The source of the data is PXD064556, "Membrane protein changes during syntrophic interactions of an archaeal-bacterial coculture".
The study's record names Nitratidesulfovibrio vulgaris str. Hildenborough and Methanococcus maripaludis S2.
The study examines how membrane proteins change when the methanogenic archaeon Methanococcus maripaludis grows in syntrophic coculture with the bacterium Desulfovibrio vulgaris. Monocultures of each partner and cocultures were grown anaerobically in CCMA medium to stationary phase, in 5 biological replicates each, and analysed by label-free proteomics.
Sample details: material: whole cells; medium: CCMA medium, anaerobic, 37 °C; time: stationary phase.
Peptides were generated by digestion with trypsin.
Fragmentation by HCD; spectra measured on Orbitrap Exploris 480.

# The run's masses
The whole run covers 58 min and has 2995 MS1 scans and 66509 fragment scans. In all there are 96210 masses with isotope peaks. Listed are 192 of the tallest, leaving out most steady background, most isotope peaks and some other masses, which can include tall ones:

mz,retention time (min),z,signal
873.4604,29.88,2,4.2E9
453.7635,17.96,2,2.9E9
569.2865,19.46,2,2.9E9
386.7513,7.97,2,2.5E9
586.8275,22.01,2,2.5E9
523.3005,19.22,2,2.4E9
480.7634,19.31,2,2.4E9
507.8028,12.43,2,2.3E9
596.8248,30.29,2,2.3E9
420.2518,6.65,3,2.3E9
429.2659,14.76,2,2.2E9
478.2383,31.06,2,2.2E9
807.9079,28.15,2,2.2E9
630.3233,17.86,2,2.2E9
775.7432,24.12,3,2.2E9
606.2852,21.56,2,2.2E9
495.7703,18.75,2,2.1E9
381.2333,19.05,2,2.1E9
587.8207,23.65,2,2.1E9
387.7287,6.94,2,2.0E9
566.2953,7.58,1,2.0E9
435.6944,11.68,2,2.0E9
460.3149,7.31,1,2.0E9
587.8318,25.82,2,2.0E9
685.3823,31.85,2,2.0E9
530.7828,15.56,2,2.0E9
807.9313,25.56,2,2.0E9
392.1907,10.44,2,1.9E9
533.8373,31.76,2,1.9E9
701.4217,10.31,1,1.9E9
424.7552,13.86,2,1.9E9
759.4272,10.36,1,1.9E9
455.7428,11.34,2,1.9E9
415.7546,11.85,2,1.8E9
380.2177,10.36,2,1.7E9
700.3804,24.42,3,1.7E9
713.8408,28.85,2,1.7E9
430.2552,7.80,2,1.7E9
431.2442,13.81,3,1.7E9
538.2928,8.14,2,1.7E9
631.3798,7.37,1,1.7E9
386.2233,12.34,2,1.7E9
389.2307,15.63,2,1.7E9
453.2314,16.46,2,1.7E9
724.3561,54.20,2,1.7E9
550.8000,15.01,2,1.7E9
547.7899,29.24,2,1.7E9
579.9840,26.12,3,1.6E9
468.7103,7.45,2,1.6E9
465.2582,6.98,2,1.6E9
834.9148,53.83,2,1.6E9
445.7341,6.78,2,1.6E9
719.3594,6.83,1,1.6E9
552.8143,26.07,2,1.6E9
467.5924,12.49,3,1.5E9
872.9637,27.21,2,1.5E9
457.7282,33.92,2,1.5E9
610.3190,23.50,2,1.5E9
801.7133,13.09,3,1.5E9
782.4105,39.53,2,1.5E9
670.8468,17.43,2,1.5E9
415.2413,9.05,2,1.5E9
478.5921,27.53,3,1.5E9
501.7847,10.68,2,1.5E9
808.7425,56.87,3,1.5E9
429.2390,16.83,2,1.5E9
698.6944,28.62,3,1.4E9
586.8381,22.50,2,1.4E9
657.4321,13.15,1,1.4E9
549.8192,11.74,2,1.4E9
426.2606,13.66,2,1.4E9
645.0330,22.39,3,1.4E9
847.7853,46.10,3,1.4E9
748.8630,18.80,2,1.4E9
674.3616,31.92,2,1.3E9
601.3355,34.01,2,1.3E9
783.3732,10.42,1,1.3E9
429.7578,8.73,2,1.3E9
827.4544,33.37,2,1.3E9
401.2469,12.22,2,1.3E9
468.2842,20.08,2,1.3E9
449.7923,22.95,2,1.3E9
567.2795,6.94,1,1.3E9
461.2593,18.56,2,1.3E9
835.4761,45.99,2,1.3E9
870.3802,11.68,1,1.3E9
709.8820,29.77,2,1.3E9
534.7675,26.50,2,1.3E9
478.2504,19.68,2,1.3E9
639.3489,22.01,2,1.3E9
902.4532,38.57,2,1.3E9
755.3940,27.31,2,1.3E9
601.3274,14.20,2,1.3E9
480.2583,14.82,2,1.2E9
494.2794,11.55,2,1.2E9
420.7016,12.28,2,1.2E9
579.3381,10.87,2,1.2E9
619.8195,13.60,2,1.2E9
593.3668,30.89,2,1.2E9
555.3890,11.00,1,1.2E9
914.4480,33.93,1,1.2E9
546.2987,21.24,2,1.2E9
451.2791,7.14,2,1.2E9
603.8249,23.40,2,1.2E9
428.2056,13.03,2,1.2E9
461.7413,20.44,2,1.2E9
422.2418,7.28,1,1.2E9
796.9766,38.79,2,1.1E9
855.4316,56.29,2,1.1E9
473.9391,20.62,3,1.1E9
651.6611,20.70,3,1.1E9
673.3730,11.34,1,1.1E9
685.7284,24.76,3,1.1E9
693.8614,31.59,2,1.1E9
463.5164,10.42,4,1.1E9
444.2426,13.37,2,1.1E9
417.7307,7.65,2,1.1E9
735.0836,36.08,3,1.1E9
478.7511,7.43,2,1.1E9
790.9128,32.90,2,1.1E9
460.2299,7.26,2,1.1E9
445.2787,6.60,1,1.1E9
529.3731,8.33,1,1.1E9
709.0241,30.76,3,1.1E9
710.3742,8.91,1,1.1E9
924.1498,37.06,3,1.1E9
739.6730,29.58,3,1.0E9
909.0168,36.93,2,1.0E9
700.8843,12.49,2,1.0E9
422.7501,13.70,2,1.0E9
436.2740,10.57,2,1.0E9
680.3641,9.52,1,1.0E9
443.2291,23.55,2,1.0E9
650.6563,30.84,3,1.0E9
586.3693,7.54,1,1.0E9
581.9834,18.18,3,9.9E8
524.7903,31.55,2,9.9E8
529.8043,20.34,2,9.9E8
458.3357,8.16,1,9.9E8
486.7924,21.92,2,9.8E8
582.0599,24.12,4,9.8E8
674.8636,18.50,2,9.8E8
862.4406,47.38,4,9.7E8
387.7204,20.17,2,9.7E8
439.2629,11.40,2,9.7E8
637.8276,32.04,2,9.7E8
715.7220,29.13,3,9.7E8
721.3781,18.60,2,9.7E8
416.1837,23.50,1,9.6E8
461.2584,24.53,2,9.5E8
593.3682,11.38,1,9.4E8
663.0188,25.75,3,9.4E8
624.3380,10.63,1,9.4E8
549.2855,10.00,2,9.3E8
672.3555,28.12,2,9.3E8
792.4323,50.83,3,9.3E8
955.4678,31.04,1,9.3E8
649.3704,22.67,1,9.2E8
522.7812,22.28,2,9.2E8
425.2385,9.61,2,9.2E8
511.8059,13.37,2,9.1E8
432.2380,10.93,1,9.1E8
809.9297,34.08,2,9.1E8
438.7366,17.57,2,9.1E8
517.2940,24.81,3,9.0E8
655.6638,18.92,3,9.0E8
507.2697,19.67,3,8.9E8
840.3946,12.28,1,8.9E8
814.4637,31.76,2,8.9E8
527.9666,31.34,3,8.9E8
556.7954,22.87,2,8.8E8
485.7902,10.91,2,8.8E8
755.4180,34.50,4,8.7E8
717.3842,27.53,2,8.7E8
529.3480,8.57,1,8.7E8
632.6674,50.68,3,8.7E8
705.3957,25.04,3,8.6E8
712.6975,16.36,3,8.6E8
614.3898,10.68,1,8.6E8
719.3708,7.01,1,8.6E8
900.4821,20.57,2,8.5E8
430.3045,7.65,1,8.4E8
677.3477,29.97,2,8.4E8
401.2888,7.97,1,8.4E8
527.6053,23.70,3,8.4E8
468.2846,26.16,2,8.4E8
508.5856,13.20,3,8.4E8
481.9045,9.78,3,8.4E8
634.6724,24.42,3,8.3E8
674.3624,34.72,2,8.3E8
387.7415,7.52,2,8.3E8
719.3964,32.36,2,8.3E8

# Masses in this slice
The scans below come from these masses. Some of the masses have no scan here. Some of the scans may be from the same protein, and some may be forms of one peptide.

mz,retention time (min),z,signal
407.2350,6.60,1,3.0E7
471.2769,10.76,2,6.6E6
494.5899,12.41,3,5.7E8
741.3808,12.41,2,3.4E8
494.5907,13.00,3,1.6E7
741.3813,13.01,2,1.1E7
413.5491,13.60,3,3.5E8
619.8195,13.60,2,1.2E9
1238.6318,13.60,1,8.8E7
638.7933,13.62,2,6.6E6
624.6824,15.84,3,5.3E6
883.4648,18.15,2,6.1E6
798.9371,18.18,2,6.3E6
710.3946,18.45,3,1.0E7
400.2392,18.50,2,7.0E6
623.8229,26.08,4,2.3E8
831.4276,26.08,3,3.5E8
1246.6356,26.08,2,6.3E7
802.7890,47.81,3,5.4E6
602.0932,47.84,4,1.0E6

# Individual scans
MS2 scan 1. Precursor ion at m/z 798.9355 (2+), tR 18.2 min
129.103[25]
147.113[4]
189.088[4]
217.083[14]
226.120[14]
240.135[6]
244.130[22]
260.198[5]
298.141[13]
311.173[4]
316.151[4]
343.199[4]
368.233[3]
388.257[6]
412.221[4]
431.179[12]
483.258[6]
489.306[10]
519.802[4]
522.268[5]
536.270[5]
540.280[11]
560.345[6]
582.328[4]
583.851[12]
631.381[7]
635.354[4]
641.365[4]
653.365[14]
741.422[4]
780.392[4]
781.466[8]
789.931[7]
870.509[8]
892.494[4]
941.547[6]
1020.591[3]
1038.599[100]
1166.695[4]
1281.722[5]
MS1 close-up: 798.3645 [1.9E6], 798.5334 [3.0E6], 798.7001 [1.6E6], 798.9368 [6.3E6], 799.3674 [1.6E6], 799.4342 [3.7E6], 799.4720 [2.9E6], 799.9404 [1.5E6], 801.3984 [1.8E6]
Possible peptides:
  DTVDKPAAPAAATQLK: firm
From: S-layer protein (slp, Q6M088, Methanococcus maripaludis)
Fragment ions: y1-18 at 129.103 | y1 at 147.113 | a2 at 189.088 | b2 at 217.083 | internal-PAA at 240.135 | internal-DK at 244.130 | y2 at 260.198 | b3-18 at 298.141 | internal-AAPA at 311.173 | b3 at 316.151 | internal-VDK at 343.199 | internal-KPAA at 368.233 | y3 at 388.257 | internal-DKPA at 412.221 | b4 at 431.179 | y4 at 489.306 | y11^2+ at 519.802 | internal-PAAATQ at 540.280 | y5 at 560.345 | y12^2+ at 583.851 | y6 at 631.381 | y13^2+ at 641.365 | y15^2+ at 741.422 | b8-18 at 780.392 | y8-18 at 781.466 | precursor-18^2+ at 789.931 | y9 at 870.509 | y10 at 941.547 | y11-18 at 1020.591 | y11 at 1038.599 | y12 at 1166.695 | y13 at 1281.722

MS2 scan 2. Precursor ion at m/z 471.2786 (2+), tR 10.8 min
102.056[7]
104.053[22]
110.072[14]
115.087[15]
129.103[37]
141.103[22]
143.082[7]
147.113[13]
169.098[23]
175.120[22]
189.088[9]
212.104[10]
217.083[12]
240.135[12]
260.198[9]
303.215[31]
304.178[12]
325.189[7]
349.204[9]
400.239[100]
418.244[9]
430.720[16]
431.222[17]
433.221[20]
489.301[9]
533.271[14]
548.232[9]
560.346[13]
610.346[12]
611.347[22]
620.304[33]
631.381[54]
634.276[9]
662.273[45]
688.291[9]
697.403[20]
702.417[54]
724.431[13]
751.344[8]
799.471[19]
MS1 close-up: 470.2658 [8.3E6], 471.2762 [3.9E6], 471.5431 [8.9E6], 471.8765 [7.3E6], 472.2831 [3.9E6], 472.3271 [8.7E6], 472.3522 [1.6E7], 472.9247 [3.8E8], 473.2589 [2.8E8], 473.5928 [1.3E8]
Compared with scan 1, this peptide measures about 655.31 Da lighter. Shared peaks include that scan's y1, y2, y4, y5 and y6.
Possible peptides:
  AAPAAATQLK: firm
From: S-layer protein (slp, Q6M088, Methanococcus maripaludis)
Fragment ions: a2 at 115.087 | y1-18 at 129.103 | b2 at 143.082 | y1 at 147.113 | b3 at 240.135 | y2 at 260.198 | y8^2+ at 400.239 | y4 at 489.301 | y5 at 560.346 | y6 at 631.381 | y7 at 702.417 | y8 at 799.471

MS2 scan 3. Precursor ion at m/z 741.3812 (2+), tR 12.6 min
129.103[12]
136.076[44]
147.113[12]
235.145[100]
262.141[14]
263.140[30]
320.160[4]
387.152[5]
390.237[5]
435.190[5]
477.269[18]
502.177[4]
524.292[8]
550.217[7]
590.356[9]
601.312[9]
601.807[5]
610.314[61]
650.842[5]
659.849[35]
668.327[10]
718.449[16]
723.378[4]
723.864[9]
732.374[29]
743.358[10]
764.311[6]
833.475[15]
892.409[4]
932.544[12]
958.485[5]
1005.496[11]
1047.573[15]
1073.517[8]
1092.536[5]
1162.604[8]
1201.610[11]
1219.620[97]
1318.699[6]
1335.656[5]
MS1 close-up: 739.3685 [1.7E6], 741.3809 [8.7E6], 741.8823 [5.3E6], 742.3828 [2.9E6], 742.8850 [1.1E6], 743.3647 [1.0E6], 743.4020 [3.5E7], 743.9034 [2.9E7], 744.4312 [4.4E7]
Possible peptides:
  YVGDDVDKISKDK: firm
From: S-layer protein (slp, Q6M088, Methanococcus maripaludis)
Fragment ions: y1-18 at 129.103 | Y immonium at 136.076 | y1 at 147.113 | a2 at 235.145 | y2 at 262.141 | b2 at 263.140 | b3 at 320.160 | internal-VGDD at 387.152 | y3 at 390.237 | b4 at 435.190 | y4 at 477.269 | y9^2+ at 524.292 | b5 at 550.217 | y5 at 590.356 | y11-18^2+ at 601.312 | b11-18^2+ at 601.807 | y11^2+ at 610.314 | y12-18^2+ at 650.842 | y12^2+ at 659.849 | b12^2+ at 668.327 | y6 at 718.449 | precursor-18^2+ at 732.374 | b7 at 764.311 | y7 at 833.475 | b8 at 892.409 | y8 at 932.544 | b9 at 1005.496 | y9 at 1047.573 | b10 at 1092.536 | y10 at 1162.604 | y11-18 at 1201.610 | y11 at 1219.620 | y12 at 1318.699 | b12 at 1335.656

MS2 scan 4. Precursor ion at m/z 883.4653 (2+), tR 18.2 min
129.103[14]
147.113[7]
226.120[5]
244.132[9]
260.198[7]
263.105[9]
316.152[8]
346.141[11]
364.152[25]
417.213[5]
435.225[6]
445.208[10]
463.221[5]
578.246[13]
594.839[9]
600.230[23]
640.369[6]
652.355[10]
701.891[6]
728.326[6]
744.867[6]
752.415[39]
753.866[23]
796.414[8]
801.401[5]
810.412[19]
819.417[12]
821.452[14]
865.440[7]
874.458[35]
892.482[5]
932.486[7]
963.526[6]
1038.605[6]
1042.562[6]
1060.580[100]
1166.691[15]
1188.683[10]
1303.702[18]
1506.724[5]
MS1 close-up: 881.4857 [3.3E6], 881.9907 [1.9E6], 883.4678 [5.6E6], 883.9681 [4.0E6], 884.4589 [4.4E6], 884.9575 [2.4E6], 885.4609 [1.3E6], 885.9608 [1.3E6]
Possible peptides: not identified

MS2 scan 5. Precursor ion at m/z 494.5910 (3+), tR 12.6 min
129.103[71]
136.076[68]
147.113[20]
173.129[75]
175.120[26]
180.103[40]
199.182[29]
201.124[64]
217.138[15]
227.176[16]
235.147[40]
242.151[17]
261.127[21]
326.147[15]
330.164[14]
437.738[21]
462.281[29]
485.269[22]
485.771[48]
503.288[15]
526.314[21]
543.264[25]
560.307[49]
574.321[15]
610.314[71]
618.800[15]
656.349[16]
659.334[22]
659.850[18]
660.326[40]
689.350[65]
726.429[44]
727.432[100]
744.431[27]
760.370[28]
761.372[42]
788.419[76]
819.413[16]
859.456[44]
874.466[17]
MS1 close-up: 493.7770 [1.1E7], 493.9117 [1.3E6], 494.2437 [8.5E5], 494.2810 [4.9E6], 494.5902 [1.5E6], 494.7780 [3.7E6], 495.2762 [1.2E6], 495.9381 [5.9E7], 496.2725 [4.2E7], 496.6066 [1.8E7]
The same neutral mass as scan 3, in a different charge state and at about the same time. Recurring here: that scan's y1, y11^2+ and y12^2+.
Possible peptides:
  YVGDDVDKISKDK: good
From: S-layer protein (slp, Q6M088, Methanococcus maripaludis)
Fragment ions: y1-18 at 129.103 | Y immonium at 136.076 | y1 at 147.113 | a2 at 235.147 | y11^2+ at 610.314 | y12^2+ at 659.850

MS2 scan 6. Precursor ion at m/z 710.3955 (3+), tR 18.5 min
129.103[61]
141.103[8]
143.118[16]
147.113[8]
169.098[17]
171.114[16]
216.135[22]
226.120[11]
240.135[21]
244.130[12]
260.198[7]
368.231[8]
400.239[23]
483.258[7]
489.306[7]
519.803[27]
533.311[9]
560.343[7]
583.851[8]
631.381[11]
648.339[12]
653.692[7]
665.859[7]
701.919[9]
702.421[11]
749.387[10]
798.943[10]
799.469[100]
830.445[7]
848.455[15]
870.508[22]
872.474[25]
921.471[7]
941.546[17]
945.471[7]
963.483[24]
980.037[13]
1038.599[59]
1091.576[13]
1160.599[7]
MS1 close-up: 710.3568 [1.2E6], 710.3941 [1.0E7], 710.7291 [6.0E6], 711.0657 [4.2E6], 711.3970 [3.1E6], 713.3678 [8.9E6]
Compared with scan 1, the neutral mass is about 532.31 Da heavier. Shared peaks include scan 1's y4, y5, y6, y9, y10, y11, y11^2+ and y12^2+. Shifted by that mass: scan 1's b2 to 749.387 (b7 here), b3 to 848.455 (b8 here), b4 to 963.483 (b9 here).
Possible peptides:
  VASKFDTVDKPAAPAAATQLK: firm
From: S-layer protein (slp, Q6M088, Methanococcus maripaludis)
Fragment ions: y1-18 at 129.103 | internal-PA-28 at 141.103 | a2 at 143.118 | y1 at 147.113 | internal-PA at 169.098 | b2 at 171.114 | internal-SK at 216.135 | b3-18 at 240.135 | internal-DK at 244.130 | y2 at 260.198 | b4-18 at 368.231 | y8^2+ at 400.239 | y4 at 489.306 | y11^2+ at 519.803 | b5 at 533.311 | y5 at 560.343 | y12^2+ at 583.851 | y6 at 631.381 | b6 at 648.339 | y19^3+ at 653.692 | b13^2+ at 665.859 | y7 at 702.421 | b7 at 749.387 | y16^2+ at 798.943 | y8 at 799.469 | b8-18 at 830.445 | b8 at 848.455 | y9 at 870.508 | y17^2+ at 872.474 | y10 at 941.546 | b9-18 at 945.471 | b9 at 963.483 | y19^2+ at 980.037 | y11 at 1038.599 | b10 at 1091.576

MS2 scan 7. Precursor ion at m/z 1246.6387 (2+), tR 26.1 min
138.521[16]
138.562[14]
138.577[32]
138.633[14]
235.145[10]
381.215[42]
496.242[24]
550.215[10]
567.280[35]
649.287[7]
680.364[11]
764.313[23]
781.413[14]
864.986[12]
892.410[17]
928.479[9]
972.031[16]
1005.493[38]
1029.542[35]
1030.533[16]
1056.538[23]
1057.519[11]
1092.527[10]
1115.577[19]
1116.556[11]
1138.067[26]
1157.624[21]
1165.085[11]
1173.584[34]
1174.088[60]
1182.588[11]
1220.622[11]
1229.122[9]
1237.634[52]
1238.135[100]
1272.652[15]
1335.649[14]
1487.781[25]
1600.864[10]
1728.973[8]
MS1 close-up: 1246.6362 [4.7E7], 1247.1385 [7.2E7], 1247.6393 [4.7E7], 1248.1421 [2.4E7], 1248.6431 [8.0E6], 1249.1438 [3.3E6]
Compared with scan 3, this peptide measures about 1010.51 Da heavier. The peaks in common include scan 3's b5, b7, b8, b9, b10 and b12. Shifted by that mass, divided by the ion's charge: scan 3's b12^2+ to 1173.584 (b21^2+ here), y1 to 1157.624 (y10 here), y2 to 1272.652 (y11 here), y4 to 1487.781 (y13 here), y5 to 1600.864 (y14 here).
Possible peptides:
  YVGDDVDKISKDKTFTIADYAK: firm
From: S-layer protein (slp, Q6M088, Methanococcus maripaludis)
Fragment ions: a2 at 235.145 | y3 at 381.215 | y4 at 496.242 | b5 at 550.215 | y5 at 567.280 | b6 at 649.287 | y6 at 680.364 | b7 at 764.313 | y7 at 781.413 | y15^2+ at 864.986 | b8 at 892.410 | y8 at 928.479 | y17^2+ at 972.031 | b9 at 1005.493 | b19^2+ at 1056.538 | b10 at 1092.527 | y20^2+ at 1115.577 | b20^2+ at 1138.067 | y10 at 1157.624 | b21^2+ at 1173.584 | b21^2+ 13C at 1174.088 | b11 at 1220.622 | precursor-18^2+ at 1237.634 | precursor-17^2+ at 1238.135 | y11 at 1272.652 | b12 at 1335.649 | y13 at 1487.781 | y14 at 1600.864 | y15 at 1728.973

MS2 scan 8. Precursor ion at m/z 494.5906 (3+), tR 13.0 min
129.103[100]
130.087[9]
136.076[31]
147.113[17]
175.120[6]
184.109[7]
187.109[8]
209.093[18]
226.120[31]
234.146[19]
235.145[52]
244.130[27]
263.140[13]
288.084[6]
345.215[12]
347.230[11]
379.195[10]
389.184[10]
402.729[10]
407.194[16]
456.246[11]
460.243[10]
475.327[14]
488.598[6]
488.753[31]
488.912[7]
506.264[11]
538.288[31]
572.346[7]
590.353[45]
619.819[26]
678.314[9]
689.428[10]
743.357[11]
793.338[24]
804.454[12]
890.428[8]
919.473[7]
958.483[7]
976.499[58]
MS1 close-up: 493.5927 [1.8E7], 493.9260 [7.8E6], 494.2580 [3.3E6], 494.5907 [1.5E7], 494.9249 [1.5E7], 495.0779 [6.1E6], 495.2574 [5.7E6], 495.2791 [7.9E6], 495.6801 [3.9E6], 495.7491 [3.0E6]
The same neutral mass as scan 3, at another charge and at about the same time. Shared peaks include that scan's b2, y1 and y5.
Possible peptides:
  YVGDDVDKISKDK: good
From: S-layer protein (slp, Q6M088, Methanococcus maripaludis)
Fragment ions: y1-18 at 129.103 | y1-17 at 130.087 | Y immonium at 136.076 | y1 at 147.113 | y3-17^2+ at 187.109 | a2 at 235.145 | y2-18 at 244.130 | b2 at 263.140 | internal-GDD at 288.084 | y4-17 at 460.243 | precursor-17^3+ at 488.912 | y5-18 at 572.346 | y5 at 590.353

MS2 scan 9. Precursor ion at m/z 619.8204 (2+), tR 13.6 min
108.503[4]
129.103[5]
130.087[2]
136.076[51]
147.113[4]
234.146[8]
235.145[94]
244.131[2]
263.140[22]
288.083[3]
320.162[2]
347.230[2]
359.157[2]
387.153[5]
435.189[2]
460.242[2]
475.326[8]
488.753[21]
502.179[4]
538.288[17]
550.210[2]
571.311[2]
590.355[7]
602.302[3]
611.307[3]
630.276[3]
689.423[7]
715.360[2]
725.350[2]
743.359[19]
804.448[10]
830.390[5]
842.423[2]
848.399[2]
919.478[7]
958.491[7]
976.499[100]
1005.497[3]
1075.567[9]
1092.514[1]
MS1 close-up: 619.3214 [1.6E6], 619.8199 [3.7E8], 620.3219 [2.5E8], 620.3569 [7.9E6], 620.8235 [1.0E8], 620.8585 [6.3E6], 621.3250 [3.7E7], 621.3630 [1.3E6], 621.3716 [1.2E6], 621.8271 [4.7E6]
Against scan 3, the neutral mass is about 243.12 Da lighter. Shared peaks include that scan's b2, b3, b4, b9 and y1. Shifted by that mass: that scan's y4 to 234.146 (y2 here), y5 to 347.230 (y3 here), y6 to 475.326 (y4 here), y7 to 590.355 (y5 here), y8 to 689.423 (y6 here).
Possible peptides:
  YVGDDVDKISK: firm
From: S-layer protein (slp, Q6M088, Methanococcus maripaludis)
Fragment ions: y1-18 at 129.103 | y1-17 at 130.087 | Y immonium at 136.076 | y1 at 147.113 | y2 at 234.146 | a2 at 235.145 | internal-DK at 244.131 | b2 at 263.140 | internal-GDD at 288.083 | b3 at 320.162 | y3 at 347.230 | internal-VGDD at 387.153 | b4 at 435.189 | y8^2+ at 460.242 | y4 at 475.326 | y9^2+ at 488.753 | y10^2+ at 538.288 | y5 at 590.355 | precursor-17^2+ at 611.307 | y6 at 689.423 | y7 at 804.448 | y8 at 919.478 | y9-18 at 958.491 | y9 at 976.499 | b9 at 1005.497 | y10 at 1075.567

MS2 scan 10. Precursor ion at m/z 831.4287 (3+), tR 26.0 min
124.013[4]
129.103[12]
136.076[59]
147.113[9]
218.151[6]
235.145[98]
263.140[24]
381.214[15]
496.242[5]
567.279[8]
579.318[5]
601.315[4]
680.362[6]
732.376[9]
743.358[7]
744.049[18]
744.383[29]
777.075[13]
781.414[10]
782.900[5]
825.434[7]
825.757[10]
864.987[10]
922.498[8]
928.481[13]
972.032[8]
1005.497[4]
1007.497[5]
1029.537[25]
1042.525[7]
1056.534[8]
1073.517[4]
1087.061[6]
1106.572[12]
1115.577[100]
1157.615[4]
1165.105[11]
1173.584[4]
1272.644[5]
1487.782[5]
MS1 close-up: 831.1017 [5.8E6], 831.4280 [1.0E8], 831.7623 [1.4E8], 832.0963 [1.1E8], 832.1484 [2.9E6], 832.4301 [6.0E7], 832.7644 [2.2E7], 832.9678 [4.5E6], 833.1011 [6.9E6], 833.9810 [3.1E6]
Same neutral mass as scan 7, in a different charge state and at about the same time. Recurring here: that scan's y7, y8, y10, y11, y13, y15^2+, y17^2+ and y20^2+.
Possible peptides:
  YVGDDVDKISKDKTFTIADYAK: firm
From: S-layer protein (slp, Q6M088, Methanococcus maripaludis)
Fragment ions: y1-18 at 129.103 | Y immonium at 136.076 | y1 at 147.113 | y2 at 218.151 | a2 at 235.145 | b2 at 263.140 | y3 at 381.214 | y4 at 496.242 | y5 at 567.279 | y10^2+ at 579.318 | y6 at 680.362 | b13^2+ at 732.376 | y20^3+ at 744.049 | y20^3+ 13C at 744.383 | y21^3+ at 777.075 | y7 at 781.414 | b14^2+ at 782.900 | precursor-17^3+ at 825.757 | y15^2+ at 864.987 | y16^2+ at 922.498 | y8 at 928.481 | y17^2+ at 972.032 | b9 at 1005.497 | y9 at 1029.537 | b19^2+ at 1056.534 | y19^2+ at 1087.061 | y20-18^2+ at 1106.572 | y20^2+ at 1115.577 | y10 at 1157.615 | y21^2+ at 1165.105 | b21^2+ at 1173.584 | y11 at 1272.644 | y13 at 1487.782

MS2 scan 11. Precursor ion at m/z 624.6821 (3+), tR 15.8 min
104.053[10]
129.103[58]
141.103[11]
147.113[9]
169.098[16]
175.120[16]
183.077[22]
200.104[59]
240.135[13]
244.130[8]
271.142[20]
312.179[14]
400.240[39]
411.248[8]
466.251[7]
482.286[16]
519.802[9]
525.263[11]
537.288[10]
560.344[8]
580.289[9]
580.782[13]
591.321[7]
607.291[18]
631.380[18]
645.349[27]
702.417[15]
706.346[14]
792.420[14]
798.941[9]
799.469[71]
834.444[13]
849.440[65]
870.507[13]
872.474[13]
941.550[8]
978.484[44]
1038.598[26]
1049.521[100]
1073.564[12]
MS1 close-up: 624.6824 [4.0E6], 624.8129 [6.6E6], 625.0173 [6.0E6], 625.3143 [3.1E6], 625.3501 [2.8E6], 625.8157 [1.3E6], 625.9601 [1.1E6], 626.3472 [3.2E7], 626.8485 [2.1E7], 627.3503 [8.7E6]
Relative to scan 6, this peptide measures about 257.14 Da lighter. Shared peaks include scan 6's y8, y8^2+, y9, y10, y11, y11^2+, y16^2+ and y17^2+. Shifted by that mass, divided by the ion's charge: that scan's b8 to 591.321 (b5 here), b9 to 706.346 (b6 here), b10 to 834.444 (b7 here), b13^2+ to 537.288 (b10^2+ here).
Possible peptides:
  KFDTVDKPAAPAAATQLK: firm
From: S-layer protein (slp, Q6M088, Methanococcus maripaludis)
Fragment ions: y1-18 at 129.103 | y1 at 147.113 | internal-PAA at 240.135 | internal-AAT at 244.130 | y8^2+ at 400.240 | b8^2+ at 466.251 | y11^2+ at 519.802 | b10^2+ at 537.288 | y5 at 560.344 | b5 at 591.321 | y6 at 631.380 | y7 at 702.417 | b6 at 706.346 | y16^2+ at 798.941 | y8 at 799.469 | b7 at 834.444 | y9 at 870.507 | y17^2+ at 872.474 | y10 at 941.550 | y11 at 1038.598 | b10 at 1073.564

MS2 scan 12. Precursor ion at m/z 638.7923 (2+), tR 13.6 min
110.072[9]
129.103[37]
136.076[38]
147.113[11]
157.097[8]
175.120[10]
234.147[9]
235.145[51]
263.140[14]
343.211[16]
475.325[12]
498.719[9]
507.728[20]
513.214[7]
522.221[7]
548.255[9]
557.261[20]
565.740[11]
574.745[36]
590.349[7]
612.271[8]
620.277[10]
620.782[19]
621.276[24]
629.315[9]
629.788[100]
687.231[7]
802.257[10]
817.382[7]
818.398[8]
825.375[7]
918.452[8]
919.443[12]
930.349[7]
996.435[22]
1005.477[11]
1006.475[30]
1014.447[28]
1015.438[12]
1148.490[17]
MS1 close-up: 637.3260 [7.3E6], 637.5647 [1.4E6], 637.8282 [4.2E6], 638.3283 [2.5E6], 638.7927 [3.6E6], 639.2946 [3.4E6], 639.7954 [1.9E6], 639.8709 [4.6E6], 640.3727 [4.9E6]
Against scan 9, the neutral mass is about 37.94 Da heavier. Shared peaks include scan 9's b2, y1, y2, y4 and y5. Moved by the same mass, divided by the ion's charge: that scan's y9 to 1014.447, y9^2+ to 507.728, y10^2+ to 557.261.
Possible peptides:
  YVGDDVDKISK plus a calcium ion in place of two protons (+37.947 Da), site not determined: good
From: S-layer protein (slp, Q6M088, Methanococcus maripaludis)
Fragment ions: y1-18 at 129.103 | Y immonium at 136.076 | y1 at 147.113 | internal-VG at 157.097 | y2 at 234.147 | a2 at 235.145 | b2 at 263.140 | y4 at 475.325 | y9-18^2+ at 498.719 | y9^2+ at 507.728 | b9-18^2+ at 513.214 | b9^2+ at 522.221 | y10-18^2+ at 548.255 | y10^2+ at 557.261 | b10^2+ at 565.740 | y5 at 590.349 | precursor-18^2+ at 629.788 | b6 at 687.231 | b7 at 802.257 | y7-17 at 825.375 | b8 at 930.349 | y9-18 at 996.435 | y9 at 1014.447

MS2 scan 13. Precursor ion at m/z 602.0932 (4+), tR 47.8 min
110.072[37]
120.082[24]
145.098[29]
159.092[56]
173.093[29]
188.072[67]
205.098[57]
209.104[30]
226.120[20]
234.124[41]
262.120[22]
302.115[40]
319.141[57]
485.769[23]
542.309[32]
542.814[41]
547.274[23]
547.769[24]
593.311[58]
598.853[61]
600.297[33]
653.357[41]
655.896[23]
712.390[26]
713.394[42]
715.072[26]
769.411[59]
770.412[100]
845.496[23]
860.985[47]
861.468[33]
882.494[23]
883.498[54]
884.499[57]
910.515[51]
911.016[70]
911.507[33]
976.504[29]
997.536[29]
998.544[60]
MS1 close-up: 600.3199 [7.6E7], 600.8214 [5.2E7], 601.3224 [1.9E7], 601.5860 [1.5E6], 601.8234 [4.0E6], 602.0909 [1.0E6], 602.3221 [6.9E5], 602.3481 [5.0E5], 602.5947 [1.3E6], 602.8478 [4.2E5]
Possible peptides:
  ATAAGTIVGIALKYVGDDVDKISK: tentative
From: S-layer protein (slp, Q6M088, Methanococcus maripaludis), if the peptide is right
Fragment ions: a2 at 145.098 | b2 at 173.093 | b3-18 at 226.120 | y16^2+ at 860.985 | y17^2+ at 910.515 | y17^2+ 13C at 911.016 | y9 at 976.504

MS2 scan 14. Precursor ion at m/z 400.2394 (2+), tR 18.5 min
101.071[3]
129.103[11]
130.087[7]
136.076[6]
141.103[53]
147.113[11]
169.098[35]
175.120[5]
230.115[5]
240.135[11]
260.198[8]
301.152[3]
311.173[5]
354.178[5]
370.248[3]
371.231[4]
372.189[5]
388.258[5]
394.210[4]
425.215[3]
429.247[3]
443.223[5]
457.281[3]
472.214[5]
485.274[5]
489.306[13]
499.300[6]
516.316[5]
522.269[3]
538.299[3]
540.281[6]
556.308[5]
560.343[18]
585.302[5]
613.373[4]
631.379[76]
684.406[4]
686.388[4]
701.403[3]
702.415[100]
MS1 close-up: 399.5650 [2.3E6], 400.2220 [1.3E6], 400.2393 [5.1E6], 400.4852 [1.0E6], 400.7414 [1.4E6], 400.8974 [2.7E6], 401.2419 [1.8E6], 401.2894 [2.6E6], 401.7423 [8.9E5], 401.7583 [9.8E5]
Compared with scan 2, this peptide measures about 142.08 Da lighter. Recurring here: scan 2's y1, y2, y4, y5, y6 and y7.
Possible peptides:
  PAAATQLK: firm
From: S-layer protein (slp, Q6M088, Methanococcus maripaludis)
Fragment ions: Q immonium at 101.071 | y1-18 at 129.103 | y1-17 at 130.087 | a2 at 141.103 | y1 at 147.113 | b2 at 169.098 | internal-TQ at 230.115 | b3 at 240.135 | y2 at 260.198 | internal-ATQ at 301.152 | b4 at 311.173 | y3-18 at 370.248 | y3-17 at 371.231 | internal-AATQ at 372.189 | y3 at 388.258 | b5-18 at 394.210 | y4 at 489.306 | b6-18 at 522.269 | b6 at 540.281 | y5 at 560.343 | y6-18 at 613.373 | y6 at 631.379 | y7-18 at 684.406 | y7 at 702.415

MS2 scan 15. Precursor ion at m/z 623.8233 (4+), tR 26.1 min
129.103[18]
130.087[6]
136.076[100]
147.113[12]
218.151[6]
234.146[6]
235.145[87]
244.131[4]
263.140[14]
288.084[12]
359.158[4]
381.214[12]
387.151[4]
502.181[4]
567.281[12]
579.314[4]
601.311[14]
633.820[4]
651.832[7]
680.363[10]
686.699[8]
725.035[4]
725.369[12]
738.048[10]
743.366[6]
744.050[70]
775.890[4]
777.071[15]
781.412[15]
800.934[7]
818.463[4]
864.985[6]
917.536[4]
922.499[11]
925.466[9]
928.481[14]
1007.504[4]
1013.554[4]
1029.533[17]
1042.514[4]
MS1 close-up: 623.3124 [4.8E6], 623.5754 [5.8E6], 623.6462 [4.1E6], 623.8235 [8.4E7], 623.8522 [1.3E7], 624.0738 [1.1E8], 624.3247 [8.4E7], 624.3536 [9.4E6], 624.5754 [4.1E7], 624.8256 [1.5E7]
Same neutral mass as scan 10, in a different charge state and at about the same time. The peaks in common include scan 10's y7, y8, y9, y10^2+, y15^2+, y16^2+, y20^3+ and y21^3+.
Possible peptides:
  YVGDDVDKISKDKTFTIADYAK: firm
From: S-layer protein (slp, Q6M088, Methanococcus maripaludis)
Fragment ions: y1-18 at 129.103 | y1-17 at 130.087 | Y immonium at 136.076 | y1 at 147.113 | y2 at 218.151 | a2 at 235.145 | internal-DK at 244.131 | b2 at 263.140 | internal-GDD at 288.084 | y3 at 381.214 | internal-VGDD at 387.151 | y5 at 567.281 | y10^2+ at 579.314 | y6 at 680.363 | y18^3+ at 686.699 | y19^3+ at 725.035 | y20^3+ at 744.050 | y21^3+ at 777.071 | y7 at 781.412 | y14^2+ at 800.934 | y15^2+ at 864.985 | y16^2+ at 922.499 | y8 at 928.481 | y9 at 1029.533

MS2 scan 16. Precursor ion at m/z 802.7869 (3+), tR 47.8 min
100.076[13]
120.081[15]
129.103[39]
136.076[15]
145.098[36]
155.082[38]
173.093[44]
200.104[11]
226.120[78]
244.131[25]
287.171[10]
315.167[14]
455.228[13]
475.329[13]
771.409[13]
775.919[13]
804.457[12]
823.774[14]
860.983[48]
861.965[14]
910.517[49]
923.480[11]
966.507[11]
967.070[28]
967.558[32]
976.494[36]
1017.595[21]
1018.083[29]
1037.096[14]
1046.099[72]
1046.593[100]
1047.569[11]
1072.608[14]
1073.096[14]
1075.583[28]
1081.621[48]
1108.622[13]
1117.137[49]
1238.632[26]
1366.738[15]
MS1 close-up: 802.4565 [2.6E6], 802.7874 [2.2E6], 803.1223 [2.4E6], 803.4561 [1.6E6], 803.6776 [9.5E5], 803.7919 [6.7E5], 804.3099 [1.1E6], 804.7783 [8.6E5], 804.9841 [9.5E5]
Possible peptides:
  ATAAGTIVGIALKYVGDDVDKISK with an M+1 precursor: firm
From: S-layer protein (slp, Q6M088, Methanococcus maripaludis)
Fragment ions: y1-18 at 129.103 | Y immonium at 136.076 | a2 at 145.098 | b2-18 at 155.082 | b2 at 173.093 | internal-AAG at 200.104 | b3-18 at 226.120 | b3 at 244.131 | y5-17^2+ at 287.171 | b4 at 315.167 | b6-18 at 455.228 | y4 at 475.329 | y14^2+ at 775.919 | y7 at 804.457 | y16^2+ at 860.983 | y17^2+ at 910.517 | y18^2+ at 967.070 | y9 at 976.494 | y19^2+ at 1017.595 | y20-18^2+ at 1037.096 | y20^2+ at 1046.099 | y20^2+ 13C at 1046.593 | y21-18^2+ at 1072.608 | y21-17^2+ at 1073.096 | y10 at 1075.583 | y21^2+ at 1081.621 | y22-17^2+ at 1108.622 | y22^2+ at 1117.137 | y11 at 1238.632 | y12 at 1366.738

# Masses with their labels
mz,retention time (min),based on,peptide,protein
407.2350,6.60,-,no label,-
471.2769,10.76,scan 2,AAPAAATQLK,slp
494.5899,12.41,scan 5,YVGDDVDKISKDK,slp
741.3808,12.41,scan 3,YVGDDVDKISKDK,slp
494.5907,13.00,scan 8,YVGDDVDKISKDK,slp
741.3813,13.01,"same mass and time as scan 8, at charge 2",YVGDDVDKISKDK,slp
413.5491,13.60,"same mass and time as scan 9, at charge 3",YVGDDVDKISK,slp
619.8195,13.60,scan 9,YVGDDVDKISK,slp
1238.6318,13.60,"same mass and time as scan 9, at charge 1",YVGDDVDKISK,slp
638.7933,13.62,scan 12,"YVGDDVDKISK and a calcium ion in place of two protons (+37.947 Da), position not fixed by the fragments",slp
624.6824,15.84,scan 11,KFDTVDKPAAPAAATQLK,slp
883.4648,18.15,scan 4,no label,-
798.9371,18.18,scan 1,DTVDKPAAPAAATQLK,slp
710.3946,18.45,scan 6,VASKFDTVDKPAAPAAATQLK,slp
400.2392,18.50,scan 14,PAAATQLK,slp
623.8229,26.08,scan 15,YVGDDVDKISKDKTFTIADYAK,slp
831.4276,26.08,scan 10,YVGDDVDKISKDKTFTIADYAK,slp
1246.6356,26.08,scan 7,YVGDDVDKISKDKTFTIADYAK,slp
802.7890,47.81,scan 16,ATAAGTIVGIALKYVGDDVDKISK with an M+1 precursor,slp
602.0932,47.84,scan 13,ATAAGTIVGIALKYVGDDVDKISK (uncertain),"slp, if the peptide is right"

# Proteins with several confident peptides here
- Scans 1, 2, 3, 5, 6, 7, 8, 9, 10, 11, 12, 14, 15 and 16: 9 peptides of S-layer protein (slp, Q6M088, Methanococcus maripaludis). These scans cover residues 321-341 and 404-438 of its 575 residues. Scan 13 may belong here too.